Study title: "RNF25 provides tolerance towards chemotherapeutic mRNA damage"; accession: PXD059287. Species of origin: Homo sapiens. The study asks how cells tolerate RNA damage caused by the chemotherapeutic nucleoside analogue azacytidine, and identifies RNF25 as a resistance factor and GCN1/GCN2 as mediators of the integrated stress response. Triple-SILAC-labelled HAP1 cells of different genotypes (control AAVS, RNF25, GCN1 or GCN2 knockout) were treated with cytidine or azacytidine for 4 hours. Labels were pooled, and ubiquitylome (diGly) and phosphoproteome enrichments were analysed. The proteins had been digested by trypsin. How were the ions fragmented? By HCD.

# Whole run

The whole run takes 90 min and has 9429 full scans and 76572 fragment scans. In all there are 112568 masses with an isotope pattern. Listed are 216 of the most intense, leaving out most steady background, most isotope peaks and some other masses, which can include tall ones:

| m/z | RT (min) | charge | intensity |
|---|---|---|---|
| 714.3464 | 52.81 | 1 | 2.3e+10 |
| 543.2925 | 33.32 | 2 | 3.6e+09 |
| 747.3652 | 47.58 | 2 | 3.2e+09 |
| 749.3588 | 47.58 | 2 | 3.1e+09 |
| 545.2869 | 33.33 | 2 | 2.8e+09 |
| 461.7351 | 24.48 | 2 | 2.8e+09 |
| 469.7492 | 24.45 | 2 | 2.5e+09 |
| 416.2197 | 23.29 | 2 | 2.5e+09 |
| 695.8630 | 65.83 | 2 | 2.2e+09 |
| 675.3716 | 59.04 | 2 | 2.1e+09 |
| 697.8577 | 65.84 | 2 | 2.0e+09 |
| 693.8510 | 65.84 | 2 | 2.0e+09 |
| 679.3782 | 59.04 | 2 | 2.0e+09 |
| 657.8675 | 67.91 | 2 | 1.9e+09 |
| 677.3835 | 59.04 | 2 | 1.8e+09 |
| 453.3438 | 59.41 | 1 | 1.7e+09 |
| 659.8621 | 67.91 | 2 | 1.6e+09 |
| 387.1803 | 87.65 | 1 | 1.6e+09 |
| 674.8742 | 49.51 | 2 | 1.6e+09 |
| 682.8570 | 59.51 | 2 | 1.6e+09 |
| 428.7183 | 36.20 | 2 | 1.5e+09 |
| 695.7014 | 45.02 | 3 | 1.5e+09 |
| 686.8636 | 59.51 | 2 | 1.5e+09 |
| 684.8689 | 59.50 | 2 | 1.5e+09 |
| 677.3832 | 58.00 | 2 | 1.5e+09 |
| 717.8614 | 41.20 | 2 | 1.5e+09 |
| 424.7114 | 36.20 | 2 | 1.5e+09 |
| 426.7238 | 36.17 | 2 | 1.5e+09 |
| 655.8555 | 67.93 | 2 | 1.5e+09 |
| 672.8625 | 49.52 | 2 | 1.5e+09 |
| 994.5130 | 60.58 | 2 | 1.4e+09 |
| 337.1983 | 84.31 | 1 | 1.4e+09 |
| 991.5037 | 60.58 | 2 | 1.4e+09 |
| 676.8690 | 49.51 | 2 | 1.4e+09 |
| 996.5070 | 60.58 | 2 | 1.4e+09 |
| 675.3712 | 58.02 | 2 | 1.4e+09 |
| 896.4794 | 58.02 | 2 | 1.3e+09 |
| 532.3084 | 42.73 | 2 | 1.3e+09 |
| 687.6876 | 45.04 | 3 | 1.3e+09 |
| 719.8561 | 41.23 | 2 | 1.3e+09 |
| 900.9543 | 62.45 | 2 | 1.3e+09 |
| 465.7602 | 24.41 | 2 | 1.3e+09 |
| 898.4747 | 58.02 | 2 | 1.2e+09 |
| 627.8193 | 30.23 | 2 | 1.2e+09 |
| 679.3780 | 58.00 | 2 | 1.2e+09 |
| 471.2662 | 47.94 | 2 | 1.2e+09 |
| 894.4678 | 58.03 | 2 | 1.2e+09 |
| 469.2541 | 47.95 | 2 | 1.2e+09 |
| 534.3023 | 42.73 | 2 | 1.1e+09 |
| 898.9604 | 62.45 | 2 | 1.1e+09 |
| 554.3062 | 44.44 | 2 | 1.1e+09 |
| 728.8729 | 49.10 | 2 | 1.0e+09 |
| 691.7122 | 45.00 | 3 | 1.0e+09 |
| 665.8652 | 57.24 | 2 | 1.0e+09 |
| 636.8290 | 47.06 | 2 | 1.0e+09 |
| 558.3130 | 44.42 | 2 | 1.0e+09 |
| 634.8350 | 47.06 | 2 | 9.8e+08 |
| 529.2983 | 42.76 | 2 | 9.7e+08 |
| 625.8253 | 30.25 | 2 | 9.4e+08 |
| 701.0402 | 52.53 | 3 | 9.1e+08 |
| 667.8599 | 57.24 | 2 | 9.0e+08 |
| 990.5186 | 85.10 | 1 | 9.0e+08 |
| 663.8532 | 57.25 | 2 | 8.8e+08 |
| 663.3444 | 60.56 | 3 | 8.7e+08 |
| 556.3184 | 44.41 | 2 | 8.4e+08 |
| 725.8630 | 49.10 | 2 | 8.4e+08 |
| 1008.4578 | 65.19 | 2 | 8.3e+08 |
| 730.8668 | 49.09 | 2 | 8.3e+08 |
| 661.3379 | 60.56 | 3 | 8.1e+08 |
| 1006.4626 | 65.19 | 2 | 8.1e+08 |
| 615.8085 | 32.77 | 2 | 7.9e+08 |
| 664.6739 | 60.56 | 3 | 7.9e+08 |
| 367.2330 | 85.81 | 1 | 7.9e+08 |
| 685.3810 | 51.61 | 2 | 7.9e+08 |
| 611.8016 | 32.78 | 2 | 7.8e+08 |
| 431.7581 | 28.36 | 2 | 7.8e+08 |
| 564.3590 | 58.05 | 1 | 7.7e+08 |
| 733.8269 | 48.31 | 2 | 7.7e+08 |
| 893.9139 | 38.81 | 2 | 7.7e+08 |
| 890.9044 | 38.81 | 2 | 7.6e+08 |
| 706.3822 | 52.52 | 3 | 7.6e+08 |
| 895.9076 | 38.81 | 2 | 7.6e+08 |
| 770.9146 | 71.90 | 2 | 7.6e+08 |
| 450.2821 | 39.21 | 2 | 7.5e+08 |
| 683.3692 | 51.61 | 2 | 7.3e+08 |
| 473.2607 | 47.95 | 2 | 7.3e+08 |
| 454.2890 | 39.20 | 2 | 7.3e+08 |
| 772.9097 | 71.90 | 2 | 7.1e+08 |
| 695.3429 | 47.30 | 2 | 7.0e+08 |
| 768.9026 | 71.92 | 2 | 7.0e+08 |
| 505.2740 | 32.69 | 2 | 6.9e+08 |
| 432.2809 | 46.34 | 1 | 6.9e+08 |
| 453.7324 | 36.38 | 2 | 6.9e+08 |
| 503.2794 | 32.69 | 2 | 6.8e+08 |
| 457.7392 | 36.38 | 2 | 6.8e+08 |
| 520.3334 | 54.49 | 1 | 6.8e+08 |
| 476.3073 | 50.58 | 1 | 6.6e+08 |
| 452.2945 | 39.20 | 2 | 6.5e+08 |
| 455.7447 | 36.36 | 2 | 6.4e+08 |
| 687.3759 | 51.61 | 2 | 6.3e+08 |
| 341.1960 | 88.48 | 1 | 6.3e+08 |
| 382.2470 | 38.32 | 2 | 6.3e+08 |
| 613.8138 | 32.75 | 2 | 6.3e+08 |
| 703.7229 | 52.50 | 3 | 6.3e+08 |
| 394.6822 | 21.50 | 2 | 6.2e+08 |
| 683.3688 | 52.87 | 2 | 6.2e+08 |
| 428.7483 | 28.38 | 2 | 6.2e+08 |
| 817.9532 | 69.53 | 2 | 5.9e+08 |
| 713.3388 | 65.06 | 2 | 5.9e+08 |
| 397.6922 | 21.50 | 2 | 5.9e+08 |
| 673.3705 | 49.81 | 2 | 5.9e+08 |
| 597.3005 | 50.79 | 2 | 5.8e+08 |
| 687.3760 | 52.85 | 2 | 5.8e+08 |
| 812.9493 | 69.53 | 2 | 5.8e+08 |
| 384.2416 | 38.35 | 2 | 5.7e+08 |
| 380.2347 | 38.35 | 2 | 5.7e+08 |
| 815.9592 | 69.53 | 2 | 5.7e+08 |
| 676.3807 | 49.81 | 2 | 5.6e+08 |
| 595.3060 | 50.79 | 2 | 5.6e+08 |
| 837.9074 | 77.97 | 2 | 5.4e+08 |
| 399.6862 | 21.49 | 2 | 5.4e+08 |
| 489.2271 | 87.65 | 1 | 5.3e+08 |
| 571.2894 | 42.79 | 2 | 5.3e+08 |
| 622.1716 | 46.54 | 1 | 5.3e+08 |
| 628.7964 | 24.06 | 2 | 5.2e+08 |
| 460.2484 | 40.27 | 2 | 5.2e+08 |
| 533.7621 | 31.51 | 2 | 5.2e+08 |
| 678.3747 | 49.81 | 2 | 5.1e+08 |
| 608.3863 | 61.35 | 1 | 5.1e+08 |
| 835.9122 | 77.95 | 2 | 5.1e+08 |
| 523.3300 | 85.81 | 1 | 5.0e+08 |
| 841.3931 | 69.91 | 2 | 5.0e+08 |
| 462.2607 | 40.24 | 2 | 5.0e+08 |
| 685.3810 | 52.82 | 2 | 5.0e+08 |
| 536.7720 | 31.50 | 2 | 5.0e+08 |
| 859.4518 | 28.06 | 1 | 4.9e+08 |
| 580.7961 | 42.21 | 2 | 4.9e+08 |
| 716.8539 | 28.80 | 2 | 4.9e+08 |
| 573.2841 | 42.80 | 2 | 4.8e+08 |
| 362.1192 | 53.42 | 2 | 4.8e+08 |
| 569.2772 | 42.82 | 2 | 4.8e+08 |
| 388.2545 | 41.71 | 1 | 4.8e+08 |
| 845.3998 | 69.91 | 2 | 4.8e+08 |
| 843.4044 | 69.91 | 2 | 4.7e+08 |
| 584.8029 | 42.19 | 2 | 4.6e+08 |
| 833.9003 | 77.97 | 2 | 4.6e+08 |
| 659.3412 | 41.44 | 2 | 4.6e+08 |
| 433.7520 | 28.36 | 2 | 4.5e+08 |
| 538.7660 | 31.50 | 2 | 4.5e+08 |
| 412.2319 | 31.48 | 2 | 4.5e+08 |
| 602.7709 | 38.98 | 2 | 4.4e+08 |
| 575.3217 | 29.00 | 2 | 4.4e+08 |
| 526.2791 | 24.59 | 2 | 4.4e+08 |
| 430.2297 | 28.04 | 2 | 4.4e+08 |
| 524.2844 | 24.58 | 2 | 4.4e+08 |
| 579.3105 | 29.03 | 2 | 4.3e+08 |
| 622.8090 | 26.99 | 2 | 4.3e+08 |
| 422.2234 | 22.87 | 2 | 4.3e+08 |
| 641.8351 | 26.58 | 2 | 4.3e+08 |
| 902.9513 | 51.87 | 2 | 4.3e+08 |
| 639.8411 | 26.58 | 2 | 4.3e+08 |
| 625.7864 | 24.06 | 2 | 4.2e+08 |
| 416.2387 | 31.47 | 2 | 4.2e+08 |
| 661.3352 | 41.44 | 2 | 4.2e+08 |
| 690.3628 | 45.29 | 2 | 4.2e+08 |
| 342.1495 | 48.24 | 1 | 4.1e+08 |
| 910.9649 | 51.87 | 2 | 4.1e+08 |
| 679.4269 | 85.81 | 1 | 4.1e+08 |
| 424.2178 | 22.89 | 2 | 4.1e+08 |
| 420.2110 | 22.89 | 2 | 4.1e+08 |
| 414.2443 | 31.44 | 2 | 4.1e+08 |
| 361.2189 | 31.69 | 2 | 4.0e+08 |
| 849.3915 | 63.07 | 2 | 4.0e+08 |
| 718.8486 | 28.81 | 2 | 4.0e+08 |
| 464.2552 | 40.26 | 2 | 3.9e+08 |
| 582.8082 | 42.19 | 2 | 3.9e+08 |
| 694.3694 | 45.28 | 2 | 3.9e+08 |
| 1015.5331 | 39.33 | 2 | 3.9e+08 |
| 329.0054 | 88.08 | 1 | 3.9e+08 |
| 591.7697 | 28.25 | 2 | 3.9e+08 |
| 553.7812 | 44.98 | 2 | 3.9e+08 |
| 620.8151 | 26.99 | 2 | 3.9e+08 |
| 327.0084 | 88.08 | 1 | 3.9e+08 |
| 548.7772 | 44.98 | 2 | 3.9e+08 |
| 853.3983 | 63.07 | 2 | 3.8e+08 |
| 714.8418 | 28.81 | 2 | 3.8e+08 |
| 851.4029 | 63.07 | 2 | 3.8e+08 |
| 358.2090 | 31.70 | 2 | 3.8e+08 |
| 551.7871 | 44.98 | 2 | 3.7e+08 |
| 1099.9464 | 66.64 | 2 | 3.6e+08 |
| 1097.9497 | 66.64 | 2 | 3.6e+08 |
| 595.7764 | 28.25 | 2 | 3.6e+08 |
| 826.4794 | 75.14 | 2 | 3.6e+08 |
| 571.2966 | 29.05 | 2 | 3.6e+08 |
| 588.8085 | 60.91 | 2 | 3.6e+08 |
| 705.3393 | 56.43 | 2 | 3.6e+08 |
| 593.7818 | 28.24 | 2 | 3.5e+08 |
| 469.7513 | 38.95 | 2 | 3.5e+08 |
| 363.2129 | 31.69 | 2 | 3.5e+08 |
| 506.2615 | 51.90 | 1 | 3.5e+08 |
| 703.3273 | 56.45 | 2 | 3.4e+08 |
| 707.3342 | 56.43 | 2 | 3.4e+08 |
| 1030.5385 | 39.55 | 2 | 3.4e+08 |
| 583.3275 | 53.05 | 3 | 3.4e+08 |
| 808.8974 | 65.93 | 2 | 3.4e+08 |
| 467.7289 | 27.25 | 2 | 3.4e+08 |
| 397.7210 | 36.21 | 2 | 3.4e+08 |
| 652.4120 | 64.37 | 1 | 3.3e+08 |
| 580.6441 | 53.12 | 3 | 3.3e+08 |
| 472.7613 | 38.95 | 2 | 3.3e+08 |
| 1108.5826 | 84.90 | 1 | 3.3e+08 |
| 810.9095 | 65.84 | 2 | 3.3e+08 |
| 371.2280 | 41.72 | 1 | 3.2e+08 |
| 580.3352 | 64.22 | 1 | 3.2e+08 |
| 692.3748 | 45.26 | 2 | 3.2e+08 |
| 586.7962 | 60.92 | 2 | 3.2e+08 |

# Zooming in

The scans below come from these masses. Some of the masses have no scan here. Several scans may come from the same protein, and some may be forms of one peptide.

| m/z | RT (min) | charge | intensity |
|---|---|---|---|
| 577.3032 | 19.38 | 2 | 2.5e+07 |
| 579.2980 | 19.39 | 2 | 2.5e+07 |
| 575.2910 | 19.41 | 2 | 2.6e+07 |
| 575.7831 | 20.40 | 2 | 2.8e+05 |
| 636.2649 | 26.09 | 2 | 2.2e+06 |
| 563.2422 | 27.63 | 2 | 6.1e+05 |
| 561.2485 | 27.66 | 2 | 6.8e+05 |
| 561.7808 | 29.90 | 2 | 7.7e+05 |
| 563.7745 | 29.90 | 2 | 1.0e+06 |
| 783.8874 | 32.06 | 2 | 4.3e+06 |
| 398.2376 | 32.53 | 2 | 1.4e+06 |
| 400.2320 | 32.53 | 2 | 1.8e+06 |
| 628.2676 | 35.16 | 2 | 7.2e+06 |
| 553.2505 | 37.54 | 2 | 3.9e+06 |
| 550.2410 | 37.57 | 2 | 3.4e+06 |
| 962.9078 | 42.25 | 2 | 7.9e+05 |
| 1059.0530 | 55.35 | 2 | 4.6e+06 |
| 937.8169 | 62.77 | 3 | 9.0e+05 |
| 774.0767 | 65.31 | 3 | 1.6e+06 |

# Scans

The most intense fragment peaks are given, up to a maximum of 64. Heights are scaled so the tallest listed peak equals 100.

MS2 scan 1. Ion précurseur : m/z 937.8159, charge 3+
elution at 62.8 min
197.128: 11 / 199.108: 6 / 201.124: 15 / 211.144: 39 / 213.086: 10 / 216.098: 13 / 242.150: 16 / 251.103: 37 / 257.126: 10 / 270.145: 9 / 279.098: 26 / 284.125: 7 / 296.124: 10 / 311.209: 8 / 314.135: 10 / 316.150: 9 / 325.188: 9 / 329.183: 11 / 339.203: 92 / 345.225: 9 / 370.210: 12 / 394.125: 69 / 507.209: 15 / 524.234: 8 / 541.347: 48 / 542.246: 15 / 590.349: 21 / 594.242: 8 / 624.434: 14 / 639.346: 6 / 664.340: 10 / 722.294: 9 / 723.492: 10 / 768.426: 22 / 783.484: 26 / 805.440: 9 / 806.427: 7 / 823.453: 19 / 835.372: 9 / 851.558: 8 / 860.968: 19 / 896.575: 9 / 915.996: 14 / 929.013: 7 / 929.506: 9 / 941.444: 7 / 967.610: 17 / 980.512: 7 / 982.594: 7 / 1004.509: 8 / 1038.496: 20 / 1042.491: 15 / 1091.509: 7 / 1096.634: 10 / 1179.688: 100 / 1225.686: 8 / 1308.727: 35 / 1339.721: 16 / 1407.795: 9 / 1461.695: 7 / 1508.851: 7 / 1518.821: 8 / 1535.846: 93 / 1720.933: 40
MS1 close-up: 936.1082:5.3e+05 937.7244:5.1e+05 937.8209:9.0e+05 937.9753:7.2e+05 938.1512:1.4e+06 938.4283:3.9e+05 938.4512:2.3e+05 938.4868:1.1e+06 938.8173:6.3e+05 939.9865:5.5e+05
Marked peaks: y3 at 345.225; y5 at 541.347; y6 at 783.484; y7 at 896.575; y8 at 967.610; y10 at 1179.688; y10²⁺ at 590.349; y11 at 1308.727; y12 at 1407.795; y13 at 1508.851; y15 at 1720.933; y15²⁺ at 860.968; b2 at 279.098; b3 at 394.125; b4 at 507.209; b5 at 594.242; b6 at 722.294; b9 at 1091.509; y16-H2O²⁺ at 915.996; y17-NH3²⁺ at 980.512; a2 at 251.103; internal PV at 197.128; internal LS at 201.124; internal PD at 213.086; internal SQ at 216.098; internal QL at 242.150; internal QQ at 257.126; internal PDA at 284.125; internal PDT-H2O at 296.124; internal PDT at 314.135; internal DLS at 316.150; internal LSQ at 329.183; internal QLQ at 370.210; internal PDTVE at 542.246; internal PDAIK(+114.04) at 639.346
Proposed sequence: DYDLSQLQQPDTVEPDAIK(+114.04)PVGIR
Posterior probability: 99%
From: Cadherin-2 (CDH2, P19022)

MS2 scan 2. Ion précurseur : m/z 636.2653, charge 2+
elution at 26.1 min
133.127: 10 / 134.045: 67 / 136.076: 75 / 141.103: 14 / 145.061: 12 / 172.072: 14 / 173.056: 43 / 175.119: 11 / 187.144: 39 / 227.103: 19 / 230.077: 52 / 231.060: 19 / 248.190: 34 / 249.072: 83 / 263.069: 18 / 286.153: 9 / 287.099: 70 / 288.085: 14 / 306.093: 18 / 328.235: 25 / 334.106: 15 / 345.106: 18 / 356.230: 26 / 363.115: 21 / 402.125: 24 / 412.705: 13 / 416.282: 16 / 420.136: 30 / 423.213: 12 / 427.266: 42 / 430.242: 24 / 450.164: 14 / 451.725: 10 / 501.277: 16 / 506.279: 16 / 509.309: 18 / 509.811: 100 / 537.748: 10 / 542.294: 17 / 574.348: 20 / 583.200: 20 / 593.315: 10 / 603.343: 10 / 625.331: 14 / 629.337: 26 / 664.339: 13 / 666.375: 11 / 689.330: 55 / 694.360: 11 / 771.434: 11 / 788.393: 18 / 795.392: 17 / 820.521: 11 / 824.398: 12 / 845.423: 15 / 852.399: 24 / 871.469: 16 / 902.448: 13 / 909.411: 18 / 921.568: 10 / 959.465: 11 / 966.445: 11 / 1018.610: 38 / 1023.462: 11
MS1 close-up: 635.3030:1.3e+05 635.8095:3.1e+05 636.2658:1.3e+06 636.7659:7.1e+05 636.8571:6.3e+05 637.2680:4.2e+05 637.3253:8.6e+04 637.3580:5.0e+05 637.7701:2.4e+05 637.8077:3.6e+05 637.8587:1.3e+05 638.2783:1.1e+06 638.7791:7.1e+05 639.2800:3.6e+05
Marked peaks: y1 at 134.045; y2 at 249.072; y3 at 306.093; y4 at 363.115; y5 at 420.136; y6 at 583.200; b2 at 356.230; b3 at 427.266; b4 at 542.294; b5 at 689.330; b6 at 852.399; b7 at 909.411; b8 at 966.445; b9 at 1023.462; y2-H2O at 231.060; y3-H2O at 288.085; y4-H2O at 345.106; y5-H2O at 402.125; b5-CH4SO at 625.331; b6-CH4SO at 788.393; b9-CH4SO at 959.465; a2 at 328.235; a6 at 824.398; internal GD-CO at 145.061; internal GGG at 172.072; internal GD at 173.056; internal GGD at 230.077; internal DM(+15.99) at 263.069; internal GGGD at 287.099; internal ADM(+15.99) at 334.106; immonium Y at 136.076
Proposed sequence: K(+114.04)LADM(+15.99)YGGGDD
Posterior probability: 99%
From: Cadherin-2 (CDH2, P19022)

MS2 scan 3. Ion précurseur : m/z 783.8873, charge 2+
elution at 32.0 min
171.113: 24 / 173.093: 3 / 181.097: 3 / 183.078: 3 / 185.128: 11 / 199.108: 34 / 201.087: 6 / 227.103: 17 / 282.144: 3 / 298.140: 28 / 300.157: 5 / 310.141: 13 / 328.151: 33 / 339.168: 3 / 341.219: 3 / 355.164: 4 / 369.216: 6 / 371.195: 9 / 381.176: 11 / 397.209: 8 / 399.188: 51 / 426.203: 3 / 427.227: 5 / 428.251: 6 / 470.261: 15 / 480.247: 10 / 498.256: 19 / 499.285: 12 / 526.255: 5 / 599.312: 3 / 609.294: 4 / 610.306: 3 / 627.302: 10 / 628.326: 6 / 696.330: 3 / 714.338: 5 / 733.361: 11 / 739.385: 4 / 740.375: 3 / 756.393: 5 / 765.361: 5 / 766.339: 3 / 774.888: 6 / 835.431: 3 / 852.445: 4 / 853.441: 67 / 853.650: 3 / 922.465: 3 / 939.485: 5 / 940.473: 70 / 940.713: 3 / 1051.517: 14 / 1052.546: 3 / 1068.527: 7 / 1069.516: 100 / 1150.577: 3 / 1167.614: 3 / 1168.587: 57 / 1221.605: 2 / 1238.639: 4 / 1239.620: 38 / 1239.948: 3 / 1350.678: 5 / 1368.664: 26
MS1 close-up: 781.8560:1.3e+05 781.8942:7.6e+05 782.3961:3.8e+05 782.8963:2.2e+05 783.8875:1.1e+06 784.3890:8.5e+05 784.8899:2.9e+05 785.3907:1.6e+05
Marked peaks: y1 at 185.128; y3 at 341.219; y4 at 428.251; y5 at 499.285; y6 at 628.326; y7 at 756.393; y8 at 853.441; y8²⁺ at 427.227; y9 at 940.473; y10 at 1069.516; y11 at 1168.587; y12 at 1239.620; y13 at 1368.664; y14²⁺ at 733.361; b2 at 199.108; b3 at 328.151; b4 at 399.188; b5 at 498.256; b6 at 627.302; b7 at 714.338; y8-H2O at 835.431; y9-H2O at 922.465; y10-H2O at 1051.517; y10-H2O²⁺ at 526.255; y11-H2O at 1150.577; y12-H2O at 1221.605; b2-H2O at 181.097; b3-H2O at 310.141; b4-H2O at 381.176; b5-H2O at 480.247; b6-H2O at 609.294; a2 at 171.113; a3 at 300.157; a4 at 371.195; a5 at 470.261; precursor-H2O²⁺ at 774.888; internal EA-CO at 173.093; internal EA-H2O at 183.078; internal EA at 201.087; internal PE at 227.103; internal PEA at 298.140; internal PQE at 355.164; internal PEAV at 397.209
Proposed sequence: TPEAVESPQEASGVR(+10.01)
Posterior probability: 99%
From: Developmental pluripotency-associated protein 4 (DPPA4, Q7L190)

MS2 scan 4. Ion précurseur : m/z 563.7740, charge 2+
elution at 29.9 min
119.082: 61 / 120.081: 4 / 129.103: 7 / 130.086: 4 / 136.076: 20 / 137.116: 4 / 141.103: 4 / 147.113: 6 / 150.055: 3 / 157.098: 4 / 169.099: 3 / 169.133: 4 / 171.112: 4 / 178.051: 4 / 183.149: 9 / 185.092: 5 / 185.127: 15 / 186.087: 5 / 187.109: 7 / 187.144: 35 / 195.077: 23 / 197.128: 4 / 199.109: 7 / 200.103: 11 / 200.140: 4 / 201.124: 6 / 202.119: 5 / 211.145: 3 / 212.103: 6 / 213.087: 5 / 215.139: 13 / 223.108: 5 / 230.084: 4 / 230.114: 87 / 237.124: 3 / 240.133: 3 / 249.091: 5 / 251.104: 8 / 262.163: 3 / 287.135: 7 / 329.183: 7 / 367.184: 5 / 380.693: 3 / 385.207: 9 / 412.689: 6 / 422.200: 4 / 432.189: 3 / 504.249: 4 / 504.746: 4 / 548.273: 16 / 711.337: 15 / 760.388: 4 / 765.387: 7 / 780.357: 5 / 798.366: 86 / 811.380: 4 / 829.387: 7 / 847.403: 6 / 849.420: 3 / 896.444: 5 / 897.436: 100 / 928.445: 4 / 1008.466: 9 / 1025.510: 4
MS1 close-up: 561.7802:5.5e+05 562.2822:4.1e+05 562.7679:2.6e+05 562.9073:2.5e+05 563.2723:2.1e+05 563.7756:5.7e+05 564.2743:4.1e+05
Marked peaks: y1 at 185.127; y3 at 385.207; y4 at 548.273; y5 at 711.337; y6 at 798.366; y7 at 897.436; b2 at 230.114; b3 at 329.183; y6-H2O at 780.357; y8-NH3 at 1008.466; y8-H2O²⁺ at 504.249; b2-H2O at 212.103; b2-NH3 at 213.087; a2 at 202.119; internal VS-H2O at 169.099; internal VS at 187.109; internal SY-CO at 223.108; internal SY at 251.104; immonium Y at 136.076; y8-H2O²⁺ iso1 at 504.746
Proposed sequence: TQVSYYAER(+10.01)
Posterior probability: 99%
From: Inositol polyphosphate-4-phosphatase type I A (INPP4A, Q96PE3)

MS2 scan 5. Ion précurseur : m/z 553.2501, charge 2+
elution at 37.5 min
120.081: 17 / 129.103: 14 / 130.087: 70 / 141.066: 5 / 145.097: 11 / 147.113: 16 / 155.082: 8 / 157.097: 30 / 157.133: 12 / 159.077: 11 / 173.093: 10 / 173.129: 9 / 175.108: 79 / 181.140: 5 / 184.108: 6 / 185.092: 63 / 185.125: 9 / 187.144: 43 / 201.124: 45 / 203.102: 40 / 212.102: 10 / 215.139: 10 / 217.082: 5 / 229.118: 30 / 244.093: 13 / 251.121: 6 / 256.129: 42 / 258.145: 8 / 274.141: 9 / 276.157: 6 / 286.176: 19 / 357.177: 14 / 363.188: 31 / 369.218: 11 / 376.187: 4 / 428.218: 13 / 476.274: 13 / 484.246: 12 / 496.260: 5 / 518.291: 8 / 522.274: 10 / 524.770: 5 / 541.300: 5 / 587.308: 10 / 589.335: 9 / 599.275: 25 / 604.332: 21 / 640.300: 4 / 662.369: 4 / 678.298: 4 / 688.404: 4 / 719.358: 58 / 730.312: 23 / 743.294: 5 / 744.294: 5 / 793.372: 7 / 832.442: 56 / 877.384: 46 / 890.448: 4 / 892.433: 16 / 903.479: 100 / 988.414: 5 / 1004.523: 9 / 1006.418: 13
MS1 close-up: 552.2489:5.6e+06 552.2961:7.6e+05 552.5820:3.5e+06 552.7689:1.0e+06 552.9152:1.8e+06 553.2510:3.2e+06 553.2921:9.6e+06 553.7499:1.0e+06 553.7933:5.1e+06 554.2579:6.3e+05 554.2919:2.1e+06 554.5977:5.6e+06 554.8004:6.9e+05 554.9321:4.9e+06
Marked peaks: y1 at 181.140; y3 at 369.218; y4 at 484.246; y5 at 599.275; y6 at 730.312; y7 at 877.384; y8 at 1006.418; b2 at 229.118; b3 at 376.187; y8-H2O at 988.414; a2 at 201.124; immonium F at 120.081
Proposed sequence: VEFMDDTSR(+6.02)
Posterior probability: 99%
From: Small ribosomal subunit protein eS28 (RPS28, P62857)

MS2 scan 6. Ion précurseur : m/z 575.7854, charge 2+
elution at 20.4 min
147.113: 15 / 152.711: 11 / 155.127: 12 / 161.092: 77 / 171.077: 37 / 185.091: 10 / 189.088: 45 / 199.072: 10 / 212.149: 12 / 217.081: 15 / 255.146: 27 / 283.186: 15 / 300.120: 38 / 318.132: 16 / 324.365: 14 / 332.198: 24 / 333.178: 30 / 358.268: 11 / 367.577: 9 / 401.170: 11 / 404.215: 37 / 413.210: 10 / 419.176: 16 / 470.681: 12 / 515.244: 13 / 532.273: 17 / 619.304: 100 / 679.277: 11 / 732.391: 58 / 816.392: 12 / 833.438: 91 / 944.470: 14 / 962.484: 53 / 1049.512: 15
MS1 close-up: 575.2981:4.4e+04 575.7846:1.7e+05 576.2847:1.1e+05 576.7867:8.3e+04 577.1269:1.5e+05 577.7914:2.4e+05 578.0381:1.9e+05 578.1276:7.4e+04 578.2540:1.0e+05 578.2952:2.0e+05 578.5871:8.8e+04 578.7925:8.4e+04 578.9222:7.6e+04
Marked peaks: y1 at 147.113; y3 at 333.178; y4 at 404.215; y5 at 532.273; y7 at 732.391; y8 at 833.438; y9 at 962.484; y10 at 1049.512; b2 at 189.088; b3 at 318.132; b4 at 419.176; y5-NH3 at 515.244; y9-H2O at 944.470; b2-H2O at 171.077; b3-H2O at 300.120; b4-H2O at 401.170; a2 at 161.092; internal SE-H2O at 199.072; internal SE at 217.081
Proposed sequence: TSETLSQAGQ(+0.98)K
Posterior probability: 95%
From: Tumor protein D52 (TPD52, P55327)

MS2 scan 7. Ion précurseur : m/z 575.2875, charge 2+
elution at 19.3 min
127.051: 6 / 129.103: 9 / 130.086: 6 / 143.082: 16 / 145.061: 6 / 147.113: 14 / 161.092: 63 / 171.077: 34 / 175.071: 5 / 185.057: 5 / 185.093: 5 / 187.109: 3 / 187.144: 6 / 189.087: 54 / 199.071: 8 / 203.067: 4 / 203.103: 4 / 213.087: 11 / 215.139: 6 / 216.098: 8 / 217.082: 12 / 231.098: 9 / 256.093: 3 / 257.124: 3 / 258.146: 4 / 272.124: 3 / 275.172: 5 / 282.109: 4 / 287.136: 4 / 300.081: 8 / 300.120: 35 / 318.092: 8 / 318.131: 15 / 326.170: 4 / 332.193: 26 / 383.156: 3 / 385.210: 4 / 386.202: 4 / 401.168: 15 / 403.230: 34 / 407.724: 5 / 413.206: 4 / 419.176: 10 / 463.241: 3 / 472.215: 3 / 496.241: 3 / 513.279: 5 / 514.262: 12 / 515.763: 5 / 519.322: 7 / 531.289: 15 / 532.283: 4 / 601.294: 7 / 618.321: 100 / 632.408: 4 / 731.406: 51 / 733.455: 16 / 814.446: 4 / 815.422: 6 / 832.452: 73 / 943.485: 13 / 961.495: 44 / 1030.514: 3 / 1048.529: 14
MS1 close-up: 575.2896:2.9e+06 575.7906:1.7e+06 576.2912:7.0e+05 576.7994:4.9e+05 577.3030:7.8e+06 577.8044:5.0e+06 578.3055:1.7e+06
Compared with scan 6, the neutral mass is about 1.00 Da lighter. Shared peaks include scan 6's b2, b3, b4 and y1. Shifted by that mass: that scan's y5 to 531.289, y7 to 731.406, y8 to 832.452, y9 to 961.495, y10 to 1048.529.
Marked peaks: y1 at 147.113; y2 at 275.172; y3 at 332.193; y4 at 403.230; y5 at 531.289; y6 at 618.321; y7 at 731.406; y8 at 832.452; y9 at 961.495; y10 at 1048.529; b2 at 189.087; b3 at 318.131; b4 at 419.176; y1-H2O at 129.103; y1-NH3 at 130.086; y2-NH3 at 258.146; y4-NH3 at 386.202; y5-NH3 at 514.262; y8-H2O at 814.446; y8-NH3 at 815.422; y8-H2O²⁺ at 407.724; y9-H2O at 943.485; y10-H2O at 1030.514; y10-H2O²⁺ at 515.763; b2-H2O at 171.077; b3-H2O at 300.120; b4-H2O at 401.168; a2 at 161.092; internal TL-CO at 187.144; internal SE-H2O at 199.071; internal ET-CO at 203.103; internal ET-H2O at 213.087; internal TL at 215.139; internal SQ at 216.098; internal SE at 217.082; internal ET at 231.098; internal QAG at 257.124; internal SQA at 287.136
Proposed sequence: TSETLSQAGQK
Posterior probability: 90%
From: Tumor protein D52 (TPD52, P55327)

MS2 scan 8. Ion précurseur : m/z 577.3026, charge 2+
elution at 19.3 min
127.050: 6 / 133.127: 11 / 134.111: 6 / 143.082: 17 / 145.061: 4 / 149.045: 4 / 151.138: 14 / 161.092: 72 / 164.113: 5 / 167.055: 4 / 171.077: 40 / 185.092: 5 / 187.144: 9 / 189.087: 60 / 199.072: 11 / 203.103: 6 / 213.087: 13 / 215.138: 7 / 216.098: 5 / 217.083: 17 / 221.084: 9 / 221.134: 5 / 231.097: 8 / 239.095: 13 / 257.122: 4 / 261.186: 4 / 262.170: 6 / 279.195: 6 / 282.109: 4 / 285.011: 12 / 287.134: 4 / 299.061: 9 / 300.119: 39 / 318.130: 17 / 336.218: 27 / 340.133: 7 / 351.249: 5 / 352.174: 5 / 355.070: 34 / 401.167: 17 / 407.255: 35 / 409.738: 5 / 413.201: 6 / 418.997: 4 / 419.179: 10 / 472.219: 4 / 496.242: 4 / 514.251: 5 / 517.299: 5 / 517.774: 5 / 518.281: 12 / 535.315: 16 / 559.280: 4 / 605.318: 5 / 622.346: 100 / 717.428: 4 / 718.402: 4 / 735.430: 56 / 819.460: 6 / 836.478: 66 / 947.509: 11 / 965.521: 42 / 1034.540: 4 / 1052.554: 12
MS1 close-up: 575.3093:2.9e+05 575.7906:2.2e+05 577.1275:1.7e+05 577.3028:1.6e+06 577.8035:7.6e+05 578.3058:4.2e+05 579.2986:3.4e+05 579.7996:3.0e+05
Compared with scan 7, the neutral mass is about 4.03 Da heavier. Recurring here: scan 7's b2, b3 and b4. Shifted by that mass: scan 7's y1 to 151.138, y2 to 279.195, y3 to 336.218, y4 to 407.255, y5 to 535.315.
Marked peaks: y1 at 151.138; y2 at 279.195; y3 at 336.218; y4 at 407.255; y5 at 535.315; y6 at 622.346; y7 at 735.430; y8 at 836.478; y9 at 965.521; y10 at 1052.554; b2 at 189.087; b3 at 318.130; b4 at 419.179; y1-H2O at 133.127; y1-NH3 at 134.111; y2-H2O at 261.186; y2-NH3 at 262.170; y6-NH3 at 605.318; y7-NH3 at 718.402; y8-H2O²⁺ at 409.738; y9-H2O at 947.509; y10-H2O at 1034.540; y10-H2O²⁺ at 517.774; b2-H2O at 171.077; b3-H2O at 300.119; b4-H2O at 401.167; b5-H2O at 514.251; a2 at 161.092; internal TL-CO at 187.144; internal SE-H2O at 199.072; internal ET-CO at 203.103; internal ET-H2O at 213.087; internal TL at 215.138; internal SQ at 216.098; internal SE at 217.083; internal ET at 231.097; internal QAG at 257.122; internal SQA at 287.134
Proposed sequence: TSETLSQAGQK(+4.03)
Posterior probability: 99%
From: Tumor protein D52 (TPD52, P55327)

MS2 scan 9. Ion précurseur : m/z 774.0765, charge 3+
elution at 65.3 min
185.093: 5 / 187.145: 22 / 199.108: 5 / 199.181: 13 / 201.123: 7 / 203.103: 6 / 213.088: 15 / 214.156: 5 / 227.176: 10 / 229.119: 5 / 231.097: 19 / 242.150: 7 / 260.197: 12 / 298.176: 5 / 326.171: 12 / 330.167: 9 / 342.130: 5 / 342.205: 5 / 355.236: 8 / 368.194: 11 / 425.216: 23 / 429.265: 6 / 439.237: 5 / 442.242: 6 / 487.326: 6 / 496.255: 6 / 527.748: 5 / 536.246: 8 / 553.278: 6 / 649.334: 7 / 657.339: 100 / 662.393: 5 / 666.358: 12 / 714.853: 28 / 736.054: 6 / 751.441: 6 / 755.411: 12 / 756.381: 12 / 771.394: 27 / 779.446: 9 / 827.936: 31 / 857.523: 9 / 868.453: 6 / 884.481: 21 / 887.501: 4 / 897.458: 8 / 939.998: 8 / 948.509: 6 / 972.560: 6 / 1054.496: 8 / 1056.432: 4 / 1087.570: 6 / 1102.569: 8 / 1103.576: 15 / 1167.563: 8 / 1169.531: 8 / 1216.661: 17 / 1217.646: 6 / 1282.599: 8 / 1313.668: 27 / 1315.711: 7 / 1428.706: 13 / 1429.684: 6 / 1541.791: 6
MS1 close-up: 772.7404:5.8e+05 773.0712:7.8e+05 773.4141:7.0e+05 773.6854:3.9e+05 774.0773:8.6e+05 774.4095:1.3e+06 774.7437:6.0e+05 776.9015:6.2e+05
Marked peaks: y2 at 260.197; y3²⁺ at 187.145; y4 at 487.326; y7 at 857.523; y7²⁺ at 429.265; y8 at 972.560; y9 at 1087.570; y11 at 1313.668; y11²⁺ at 657.339; y12 at 1428.706; y12²⁺ at 714.853; y13 at 1541.791; y13²⁺ at 771.394; y14²⁺ at 827.936; y15²⁺ at 884.481; y16²⁺ at 948.509; b3 at 425.216; b4 at 553.278; b5 at 666.358; b6 at 779.446; y16-NH3²⁺ at 939.998; b4-NH3 at 536.246; b5-NH3 at 649.334; internal DP-CO at 185.093; internal LL-CO at 199.181; internal ID-CO at 201.123; internal DP at 213.088; internal QL-CO at 214.156; internal LL at 227.176; internal ID at 229.119; internal QL at 242.150; internal IDP at 326.171; internal DPE at 342.130; internal LID at 342.205; internal QLL at 355.236; internal AK(+114.04)Q at 442.242
Proposed sequence: (-17.03)-QAK(+114.04)QLLIDPEDDVRDNILK
Posterior probability: 99%
From: Cadherin-2 (CDH2, P19022)

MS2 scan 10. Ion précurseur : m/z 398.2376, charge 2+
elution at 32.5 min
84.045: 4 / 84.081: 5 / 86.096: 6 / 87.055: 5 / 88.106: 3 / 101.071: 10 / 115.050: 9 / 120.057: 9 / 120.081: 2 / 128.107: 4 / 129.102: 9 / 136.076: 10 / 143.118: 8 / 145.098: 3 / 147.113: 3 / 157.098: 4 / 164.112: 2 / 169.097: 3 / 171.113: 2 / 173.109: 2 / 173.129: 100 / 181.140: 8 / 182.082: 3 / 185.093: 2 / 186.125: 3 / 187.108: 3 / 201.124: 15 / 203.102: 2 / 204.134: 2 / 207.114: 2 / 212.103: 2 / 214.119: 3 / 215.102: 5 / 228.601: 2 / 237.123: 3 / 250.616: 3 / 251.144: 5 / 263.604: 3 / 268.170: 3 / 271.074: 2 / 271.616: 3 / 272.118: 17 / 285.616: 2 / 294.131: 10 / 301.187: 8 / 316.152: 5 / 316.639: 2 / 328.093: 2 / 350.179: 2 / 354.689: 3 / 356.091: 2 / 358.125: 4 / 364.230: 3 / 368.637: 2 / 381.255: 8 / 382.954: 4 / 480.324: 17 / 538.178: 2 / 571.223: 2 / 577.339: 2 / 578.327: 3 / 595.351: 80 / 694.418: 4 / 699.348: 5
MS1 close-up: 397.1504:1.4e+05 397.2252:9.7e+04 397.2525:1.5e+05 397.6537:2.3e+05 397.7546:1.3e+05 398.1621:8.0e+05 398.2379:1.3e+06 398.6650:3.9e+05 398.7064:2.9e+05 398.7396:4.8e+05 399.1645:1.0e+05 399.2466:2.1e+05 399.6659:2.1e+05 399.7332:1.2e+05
Marked peaks: y1 at 181.140; y2 at 268.170; y3 at 381.255; y4 at 480.324; y5 at 595.351; y6 at 694.418; b2 at 201.124; b3 at 316.152; y1-NH3 at 164.112; y2-NH3 at 251.144; y3-NH3 at 364.230; y5-H2O at 577.339; y5-NH3 at 578.327; a2 at 173.129; internal VD-CO at 187.108; internal VD at 215.102; immonium L/I at 86.096
Proposed sequence: TVDVLSR(+6.02)
Posterior probability: 99%
From: Cell division cycle 7-related protein kinase (CDC7, O00311)

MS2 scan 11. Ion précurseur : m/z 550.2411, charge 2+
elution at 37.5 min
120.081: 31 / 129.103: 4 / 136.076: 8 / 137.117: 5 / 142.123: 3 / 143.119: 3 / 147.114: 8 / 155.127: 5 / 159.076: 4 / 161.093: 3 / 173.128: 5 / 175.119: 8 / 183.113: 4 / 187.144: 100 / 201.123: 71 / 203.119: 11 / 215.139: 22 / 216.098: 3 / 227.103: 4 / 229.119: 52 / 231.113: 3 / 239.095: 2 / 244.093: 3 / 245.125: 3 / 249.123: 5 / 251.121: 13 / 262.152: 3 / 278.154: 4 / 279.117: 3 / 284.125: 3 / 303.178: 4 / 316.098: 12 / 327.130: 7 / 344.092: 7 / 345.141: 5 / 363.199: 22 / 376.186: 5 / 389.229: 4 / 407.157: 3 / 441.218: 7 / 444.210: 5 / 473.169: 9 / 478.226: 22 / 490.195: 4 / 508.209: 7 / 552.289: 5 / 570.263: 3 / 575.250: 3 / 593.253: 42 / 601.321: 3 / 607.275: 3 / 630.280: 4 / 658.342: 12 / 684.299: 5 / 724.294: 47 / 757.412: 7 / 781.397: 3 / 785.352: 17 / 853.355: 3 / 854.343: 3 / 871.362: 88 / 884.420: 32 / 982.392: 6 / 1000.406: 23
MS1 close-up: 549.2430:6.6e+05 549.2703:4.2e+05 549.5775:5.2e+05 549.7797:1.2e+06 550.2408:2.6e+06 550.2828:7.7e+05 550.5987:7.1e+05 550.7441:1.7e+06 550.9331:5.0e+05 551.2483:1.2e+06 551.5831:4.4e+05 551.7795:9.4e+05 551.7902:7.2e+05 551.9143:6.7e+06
Relative to scan 5, the neutral mass is about 6.02 Da lighter. The peaks in common include scan 5's b2 and b3. Moved by the same mass: scan 5's y1 to 175.119, y3 to 363.199, y4 to 478.226, y5 to 593.253, y6 to 724.294.
Marked peaks: y1 at 175.119; y2 at 262.152; y3 at 363.199; y4 at 478.226; y5 at 593.253; y6 at 724.294; y7 at 871.362; y8 at 1000.406; b2 at 229.119; b3 at 376.186; y2-NH3 at 245.125; y7-H2O at 853.355; y7-NH3 at 854.343; y8-H2O at 982.392; a2 at 201.123; internal FM-CO at 251.121; internal FM at 279.117; immonium F at 120.081
Proposed sequence: VEFMDDTSR
Posterior probability: 99%
From: Small ribosomal subunit protein eS28 (RPS28, P62857)
Looks chimeric with: TVITNEYMK, charge 2, m/z 549.78; its peaks: y1 at 147.114; y2 at 278.154; y3 at 441.218; y4 at 570.263; b6 at 658.342; y5 at 684.299; y6 at 785.352

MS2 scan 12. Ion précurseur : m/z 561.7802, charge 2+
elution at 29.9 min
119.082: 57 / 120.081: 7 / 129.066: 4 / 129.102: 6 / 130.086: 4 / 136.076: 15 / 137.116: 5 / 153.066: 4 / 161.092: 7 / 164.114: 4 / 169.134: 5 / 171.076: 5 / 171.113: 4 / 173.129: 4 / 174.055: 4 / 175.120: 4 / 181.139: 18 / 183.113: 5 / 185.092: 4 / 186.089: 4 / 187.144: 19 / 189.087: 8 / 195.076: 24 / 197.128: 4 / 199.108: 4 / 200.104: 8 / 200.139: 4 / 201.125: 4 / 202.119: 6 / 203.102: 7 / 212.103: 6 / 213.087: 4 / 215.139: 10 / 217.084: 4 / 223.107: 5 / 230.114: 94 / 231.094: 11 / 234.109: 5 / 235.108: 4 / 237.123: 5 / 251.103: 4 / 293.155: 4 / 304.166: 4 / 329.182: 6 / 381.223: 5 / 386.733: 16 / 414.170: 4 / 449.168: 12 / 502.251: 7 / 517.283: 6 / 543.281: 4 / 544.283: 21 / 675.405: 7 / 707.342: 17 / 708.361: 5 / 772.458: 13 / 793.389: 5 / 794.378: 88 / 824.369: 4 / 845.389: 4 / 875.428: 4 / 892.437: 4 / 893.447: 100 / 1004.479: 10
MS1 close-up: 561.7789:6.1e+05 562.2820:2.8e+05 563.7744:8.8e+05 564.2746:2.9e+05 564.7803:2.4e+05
Compared with scan 4, the neutral mass is about 3.99 Da lighter. Recurring here: scan 4's b2 and b3. Shifted by that mass: that scan's y1 to 181.139, y3 to 381.223, y4 to 544.283, y5 to 707.342, y6 to 794.378.
Marked peaks: y1 at 181.139; y3 at 381.223; y4 at 544.283; y5 at 707.342; y6 at 794.378; y7 at 893.447; b2 at 230.114; b3 at 329.182; y1-NH3 at 164.114; y2-NH3 at 293.155; y8-NH3 at 1004.479; y8-H2O²⁺ at 502.251; b2-H2O at 212.103; b2-NH3 at 213.087; a2 at 202.119; internal SY-CO at 223.107; internal YA at 235.108; internal SY at 251.103; immonium Y at 136.076
Proposed sequence: TQVSYYAER(+6.02)
Posterior probability: 99%
From: Inositol polyphosphate-4-phosphatase type I A (INPP4A, Q96PE3)

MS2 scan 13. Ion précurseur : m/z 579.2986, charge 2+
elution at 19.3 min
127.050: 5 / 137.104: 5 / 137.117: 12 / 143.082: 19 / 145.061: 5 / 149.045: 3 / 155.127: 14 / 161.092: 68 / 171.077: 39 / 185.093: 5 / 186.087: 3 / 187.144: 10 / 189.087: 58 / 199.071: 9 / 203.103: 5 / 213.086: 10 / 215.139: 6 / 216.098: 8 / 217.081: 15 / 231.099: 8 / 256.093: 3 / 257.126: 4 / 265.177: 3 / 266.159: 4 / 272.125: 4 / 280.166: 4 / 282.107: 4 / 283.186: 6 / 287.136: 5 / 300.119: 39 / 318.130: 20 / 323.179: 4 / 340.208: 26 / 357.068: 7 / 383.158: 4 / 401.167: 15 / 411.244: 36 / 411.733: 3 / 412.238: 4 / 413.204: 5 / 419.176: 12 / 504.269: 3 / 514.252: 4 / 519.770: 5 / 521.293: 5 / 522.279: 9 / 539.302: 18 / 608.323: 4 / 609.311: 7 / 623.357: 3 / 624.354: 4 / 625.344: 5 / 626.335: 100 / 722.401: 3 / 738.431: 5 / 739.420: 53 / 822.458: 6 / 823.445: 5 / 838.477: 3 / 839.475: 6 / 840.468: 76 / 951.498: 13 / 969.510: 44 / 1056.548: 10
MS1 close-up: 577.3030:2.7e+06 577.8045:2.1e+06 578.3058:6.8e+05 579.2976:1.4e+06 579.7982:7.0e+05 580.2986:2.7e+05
Compared with scan 7, the neutral mass is about 8.02 Da heavier. The peaks in common include scan 7's b2, b3 and b4. Shifted by that mass: that scan's y2 to 283.186, y3 to 340.208, y4 to 411.244, y5 to 539.302, y6 to 626.335.
Marked peaks: y1 at 155.127; y2 at 283.186; y3 at 340.208; y4 at 411.244; y5 at 539.302; y6 at 626.335; y7 at 739.420; y8 at 840.468; y9 at 969.510; y10 at 1056.548; b2 at 189.087; b3 at 318.130; b4 at 419.176; y1-H2O at 137.117; y2-H2O at 265.177; y2-NH3 at 266.159; y3-NH3 at 323.179; y5-NH3 at 522.279; y6-H2O at 608.323; y6-NH3 at 609.311; y8-H2O at 822.458; y8-NH3 at 823.445; y8-H2O²⁺ at 411.733; y9-H2O at 951.498; y10-H2O²⁺ at 519.770; b2-H2O at 171.077; b3-H2O at 300.119; b4-H2O at 401.167; b5-H2O at 514.252; a2 at 161.092; internal GQ at 186.087; internal TL-CO at 187.144; internal SE-H2O at 199.071; internal ET-CO at 203.103; internal ET-H2O at 213.086; internal TL at 215.139; internal SQ at 216.098; internal SE at 217.081; internal ET at 231.099; internal QAG at 257.126; internal SQA at 287.136
Proposed sequence: TSETLSQAGQK(+8.01)
Posterior probability: 99%
From: Tumor protein D52 (TPD52, P55327)

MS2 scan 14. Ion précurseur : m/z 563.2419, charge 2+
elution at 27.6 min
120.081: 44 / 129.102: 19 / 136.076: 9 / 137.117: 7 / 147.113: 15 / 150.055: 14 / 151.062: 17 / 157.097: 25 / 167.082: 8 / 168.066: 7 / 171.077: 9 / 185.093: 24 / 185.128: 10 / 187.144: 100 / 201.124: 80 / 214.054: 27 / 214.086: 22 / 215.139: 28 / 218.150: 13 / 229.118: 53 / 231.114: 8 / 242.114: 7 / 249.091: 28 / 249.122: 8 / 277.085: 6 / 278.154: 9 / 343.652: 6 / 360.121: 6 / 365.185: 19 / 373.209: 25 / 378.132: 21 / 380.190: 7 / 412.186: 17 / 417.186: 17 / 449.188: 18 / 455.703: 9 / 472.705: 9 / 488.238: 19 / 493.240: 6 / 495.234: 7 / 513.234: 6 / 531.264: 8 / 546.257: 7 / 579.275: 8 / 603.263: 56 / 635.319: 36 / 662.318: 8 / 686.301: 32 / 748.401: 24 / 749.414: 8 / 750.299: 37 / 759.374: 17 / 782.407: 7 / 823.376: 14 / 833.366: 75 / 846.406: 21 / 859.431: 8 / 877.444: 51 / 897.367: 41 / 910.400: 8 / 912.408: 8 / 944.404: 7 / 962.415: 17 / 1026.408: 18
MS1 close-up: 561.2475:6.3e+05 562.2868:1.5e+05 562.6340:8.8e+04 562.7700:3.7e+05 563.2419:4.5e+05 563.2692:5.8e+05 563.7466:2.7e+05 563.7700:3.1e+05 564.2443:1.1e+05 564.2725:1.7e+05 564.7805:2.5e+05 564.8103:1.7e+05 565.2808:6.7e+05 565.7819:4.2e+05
Compared with scan 11, this peptide measures about 26.00 Da heavier. The peaks in common include scan 11's b2. Shifted by that mass: scan 11's y6 to 750.299, y7 to 897.367, y8 to 1026.408.
Marked peaks: y1 at 185.128; y3 at 373.209; y4 at 488.238; y5 at 603.263; y6 at 750.299; y7 at 897.367; y7²⁺ at 449.188; y8 at 1026.408; b2 at 229.118; y6-CH4SO at 686.301; y7-CH4SO at 833.366; y7-CH4SO²⁺ at 417.186; y8-CH4SO at 962.415; a2 at 201.124; immonium F at 120.081
Proposed sequence: VEFM(+15.99)DDTSR(+10.01)
Posterior probability: 99%
From: Small ribosomal subunit protein eS28 (RPS28, P62857)

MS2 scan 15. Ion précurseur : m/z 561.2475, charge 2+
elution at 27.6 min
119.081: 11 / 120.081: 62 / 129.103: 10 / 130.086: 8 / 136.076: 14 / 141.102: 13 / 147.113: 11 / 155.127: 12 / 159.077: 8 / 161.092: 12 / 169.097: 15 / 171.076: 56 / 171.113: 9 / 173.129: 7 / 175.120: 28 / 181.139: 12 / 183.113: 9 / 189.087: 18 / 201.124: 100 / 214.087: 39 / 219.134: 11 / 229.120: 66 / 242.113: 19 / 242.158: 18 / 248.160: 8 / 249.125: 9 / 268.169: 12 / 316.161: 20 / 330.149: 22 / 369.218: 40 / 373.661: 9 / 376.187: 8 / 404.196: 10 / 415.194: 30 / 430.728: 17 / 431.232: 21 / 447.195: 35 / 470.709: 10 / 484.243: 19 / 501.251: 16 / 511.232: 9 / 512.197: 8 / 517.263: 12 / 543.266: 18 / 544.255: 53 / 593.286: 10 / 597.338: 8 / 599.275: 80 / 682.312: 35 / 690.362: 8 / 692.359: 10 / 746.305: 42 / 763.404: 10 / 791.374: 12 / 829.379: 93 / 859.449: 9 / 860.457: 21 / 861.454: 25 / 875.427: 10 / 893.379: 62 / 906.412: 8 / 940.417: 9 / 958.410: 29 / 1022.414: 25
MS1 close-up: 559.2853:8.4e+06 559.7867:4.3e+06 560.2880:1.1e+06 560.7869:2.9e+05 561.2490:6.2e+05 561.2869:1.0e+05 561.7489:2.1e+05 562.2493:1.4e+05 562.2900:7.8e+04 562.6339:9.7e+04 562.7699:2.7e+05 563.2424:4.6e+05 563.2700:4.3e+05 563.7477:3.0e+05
Relative to scan 5, the neutral mass is about 15.99 Da heavier. Recurring here: scan 5's b2, b3, y1, y3, y4 and y5. Moved by the same mass: that scan's y6 to 746.305, y7 to 893.379, y8 to 1022.414.
Marked peaks: y1 at 181.139; y2 at 268.169; y3 at 369.218; y4 at 484.243; y5 at 599.275; y6 at 746.305; y6²⁺ at 373.661; y7 at 893.379; y7²⁺ at 447.195; y8 at 1022.414; b2 at 229.120; b3 at 376.187; y6-CH4SO at 682.312; y7-CH4SO at 829.379; y7-CH4SO²⁺ at 415.194; a2 at 201.124; immonium F at 120.081
Proposed sequence: VEFM(+15.99)DDTSR(+6.02)
Posterior probability: 99%
From: Small ribosomal subunit protein eS28 (RPS28, P62857)

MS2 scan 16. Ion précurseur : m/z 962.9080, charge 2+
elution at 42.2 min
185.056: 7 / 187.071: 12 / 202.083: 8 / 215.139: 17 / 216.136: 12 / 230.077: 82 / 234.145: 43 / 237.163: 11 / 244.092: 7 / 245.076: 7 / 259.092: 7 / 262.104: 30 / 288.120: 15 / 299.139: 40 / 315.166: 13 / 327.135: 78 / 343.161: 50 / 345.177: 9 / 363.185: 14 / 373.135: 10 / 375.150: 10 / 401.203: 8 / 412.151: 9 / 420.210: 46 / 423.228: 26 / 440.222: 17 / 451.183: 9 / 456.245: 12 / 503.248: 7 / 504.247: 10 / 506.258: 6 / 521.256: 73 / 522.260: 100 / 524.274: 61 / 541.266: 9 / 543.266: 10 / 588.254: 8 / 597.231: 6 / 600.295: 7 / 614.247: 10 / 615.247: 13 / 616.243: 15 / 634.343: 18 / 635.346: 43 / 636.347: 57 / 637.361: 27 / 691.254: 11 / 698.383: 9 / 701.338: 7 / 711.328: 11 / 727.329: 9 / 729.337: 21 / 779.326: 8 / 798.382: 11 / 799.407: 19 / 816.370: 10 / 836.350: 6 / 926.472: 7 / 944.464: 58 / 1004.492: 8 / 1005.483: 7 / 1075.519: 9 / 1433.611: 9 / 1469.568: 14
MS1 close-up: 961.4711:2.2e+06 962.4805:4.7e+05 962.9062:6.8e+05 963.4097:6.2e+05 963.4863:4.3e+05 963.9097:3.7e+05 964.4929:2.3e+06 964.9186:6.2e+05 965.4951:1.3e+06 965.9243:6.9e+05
Marked peaks: y2 at 262.104; y7 at 691.254; y12 at 1469.568; b2 at 230.077; b3 at 343.161; b4 at 456.245; b5 at 698.383; y2-H2O at 244.092; y2-NH3 at 245.076; y3-H2O at 373.135; a2 at 202.083; a3 at 315.166
Proposed sequence: DNILK(+114.04)YDEEGGGEEDQ
Posterior probability: 85%
From: Cadherin-2 (CDH2, P19022) (or a close relative)

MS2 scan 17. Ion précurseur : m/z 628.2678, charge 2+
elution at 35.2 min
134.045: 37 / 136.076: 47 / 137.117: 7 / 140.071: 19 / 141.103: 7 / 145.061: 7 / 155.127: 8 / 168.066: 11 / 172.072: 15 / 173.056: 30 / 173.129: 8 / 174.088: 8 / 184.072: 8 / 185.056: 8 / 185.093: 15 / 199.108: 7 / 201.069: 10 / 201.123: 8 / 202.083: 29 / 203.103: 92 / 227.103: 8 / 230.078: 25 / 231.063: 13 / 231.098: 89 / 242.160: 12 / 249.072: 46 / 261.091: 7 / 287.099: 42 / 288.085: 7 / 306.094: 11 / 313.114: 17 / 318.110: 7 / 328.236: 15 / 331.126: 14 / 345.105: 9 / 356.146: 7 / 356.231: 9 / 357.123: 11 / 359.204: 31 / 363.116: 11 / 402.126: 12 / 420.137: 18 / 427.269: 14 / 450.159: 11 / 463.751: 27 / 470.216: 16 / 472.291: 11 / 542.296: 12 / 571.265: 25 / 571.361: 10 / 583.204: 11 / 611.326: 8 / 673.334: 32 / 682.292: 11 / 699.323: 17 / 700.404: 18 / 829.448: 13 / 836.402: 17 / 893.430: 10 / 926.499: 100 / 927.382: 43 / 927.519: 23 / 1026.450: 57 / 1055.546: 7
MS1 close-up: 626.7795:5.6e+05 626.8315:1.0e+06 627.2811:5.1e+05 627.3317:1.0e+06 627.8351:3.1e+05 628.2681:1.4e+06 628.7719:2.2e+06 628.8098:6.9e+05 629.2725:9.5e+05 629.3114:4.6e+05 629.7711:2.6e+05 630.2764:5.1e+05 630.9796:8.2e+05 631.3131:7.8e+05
Compared with scan 2, the neutral mass is about 16.00 Da lighter. Recurring here: scan 2's b3, b4, y1, y2, y3, y4, y5 and y6. Moved by the same mass: scan 2's b5 to 673.334, b6 to 836.402, b7 to 893.430.
Marked peaks: y1 at 134.045; y2 at 249.072; y3 at 306.094; y4 at 363.116; y5 at 420.137; y6 at 583.204; b2 at 356.231; b3 at 427.269; b4 at 542.296; b5 at 673.334; b6 at 836.402; b7 at 893.430; y2-H2O at 231.063; y3-H2O at 288.085; y4-H2O at 345.105; y5-H2O at 402.126; a2 at 328.236; internal GGG at 172.072; internal GGD at 230.078; internal GGGD at 287.099; internal ADM at 318.110; immonium Y at 136.076
Proposed sequence: K(+114.04)LADMYGGGDD
Posterior probability: 99%
From: Cadherin-2 (CDH2, P19022)

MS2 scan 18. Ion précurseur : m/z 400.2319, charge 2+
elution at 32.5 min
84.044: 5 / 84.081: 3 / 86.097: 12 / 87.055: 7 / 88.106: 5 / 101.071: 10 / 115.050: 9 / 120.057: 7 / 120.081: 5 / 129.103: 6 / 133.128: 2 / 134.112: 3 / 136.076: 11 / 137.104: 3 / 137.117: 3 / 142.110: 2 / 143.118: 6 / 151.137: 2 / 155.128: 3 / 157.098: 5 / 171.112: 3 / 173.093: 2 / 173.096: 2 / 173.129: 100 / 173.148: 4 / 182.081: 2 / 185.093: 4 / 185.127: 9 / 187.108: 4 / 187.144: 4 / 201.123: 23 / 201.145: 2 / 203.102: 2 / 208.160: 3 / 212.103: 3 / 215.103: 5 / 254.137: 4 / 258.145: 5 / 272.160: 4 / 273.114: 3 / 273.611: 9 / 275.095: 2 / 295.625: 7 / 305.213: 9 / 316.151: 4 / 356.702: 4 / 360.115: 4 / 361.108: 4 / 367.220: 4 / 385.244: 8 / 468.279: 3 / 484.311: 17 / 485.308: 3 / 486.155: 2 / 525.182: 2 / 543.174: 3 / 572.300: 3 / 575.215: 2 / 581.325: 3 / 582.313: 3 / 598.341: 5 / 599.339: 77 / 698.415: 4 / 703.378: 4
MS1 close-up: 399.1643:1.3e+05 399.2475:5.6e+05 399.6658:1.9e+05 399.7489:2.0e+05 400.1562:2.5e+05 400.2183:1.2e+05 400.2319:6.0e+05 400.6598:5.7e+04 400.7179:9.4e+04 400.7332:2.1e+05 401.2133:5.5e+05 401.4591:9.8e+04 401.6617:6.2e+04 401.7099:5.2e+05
Against scan 10, this peptide measures about 3.99 Da heavier. The peaks in common include that scan's b2 and b3. Shifted by that mass: scan 10's y1 to 185.127, y2 to 272.160, y3 to 385.244, y4 to 484.311, y5 to 599.339.
Marked peaks: y1 at 185.127; y2 at 272.160; y3 at 385.244; y4 at 484.311; y5 at 599.339; y6 at 698.415; b2 at 201.123; b3 at 316.151; y5-H2O at 581.325; y5-NH3 at 582.313; a2 at 173.129; internal VD-CO at 187.108; internal VD at 215.103; immonium L/I at 86.097
Proposed sequence: TVDVLSR(+10.01)
Posterior probability: 99%
From: Cell division cycle 7-related protein kinase (CDC7, O00311)

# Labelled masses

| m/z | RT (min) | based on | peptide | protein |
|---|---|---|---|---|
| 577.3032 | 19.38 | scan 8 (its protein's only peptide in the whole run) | TSETLSQAGQK(+4.03) | TPD52 (rests on one peptide) |
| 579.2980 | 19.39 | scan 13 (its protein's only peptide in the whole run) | TSETLSQAGQK(+8.01) | TPD52 (rests on one peptide) |
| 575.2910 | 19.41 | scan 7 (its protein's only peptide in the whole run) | TSETLSQAGQK | TPD52 (rests on one peptide) |
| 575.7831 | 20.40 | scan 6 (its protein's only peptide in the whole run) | TSETLSQAGQ(+0.98)K | TPD52 (rests on one peptide) |
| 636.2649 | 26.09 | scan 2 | K(+114.04)LADM(+15.99)YGGGDD | CDH2 |
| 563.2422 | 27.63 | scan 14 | VEFM(+15.99)DDTSR(+10.01) | RPS28 |
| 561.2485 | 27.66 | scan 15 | VEFM(+15.99)DDTSR(+6.02) | RPS28 |
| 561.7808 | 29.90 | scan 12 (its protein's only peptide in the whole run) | TQVSYYAER(+6.02) | INPP4A (rests on one peptide) |
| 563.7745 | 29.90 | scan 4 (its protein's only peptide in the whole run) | TQVSYYAER(+10.01) | INPP4A (rests on one peptide) |
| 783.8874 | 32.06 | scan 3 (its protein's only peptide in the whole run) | TPEAVESPQEASGVR(+10.01) | DPPA4 (rests on one peptide) |
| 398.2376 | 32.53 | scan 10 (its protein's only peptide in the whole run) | TVDVLSR(+6.02) | CDC7 (rests on one peptide) |
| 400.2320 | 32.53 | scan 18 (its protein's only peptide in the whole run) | TVDVLSR(+10.01) | CDC7 (rests on one peptide) |
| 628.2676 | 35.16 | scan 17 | K(+114.04)LADMYGGGDD | CDH2 |
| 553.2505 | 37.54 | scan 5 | VEFMDDTSR(+6.02) | RPS28 |
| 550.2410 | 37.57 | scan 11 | VEFMDDTSR | RPS28 |
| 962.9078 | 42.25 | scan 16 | DNILK(+114.04)YDEEGGGEEDQ | CDH2 (or a close relative) |
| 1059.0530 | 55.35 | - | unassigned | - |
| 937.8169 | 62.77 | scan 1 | DYDLSQLQQPDTVEPDAIK(+114.04)PVGIR | CDH2 |
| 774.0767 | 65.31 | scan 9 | (-17.03)-QAK(+114.04)QLLIDPEDDVRDNILK | CDH2 |

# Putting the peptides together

- Scans 1, 2, 9, 16 and 17: 4 peptides of Cadherin-2 (CDH2, P19022). These scans cover residues 754-807 and 896-906 of its 906 residues. 1 of the peptides could also come from a close relative.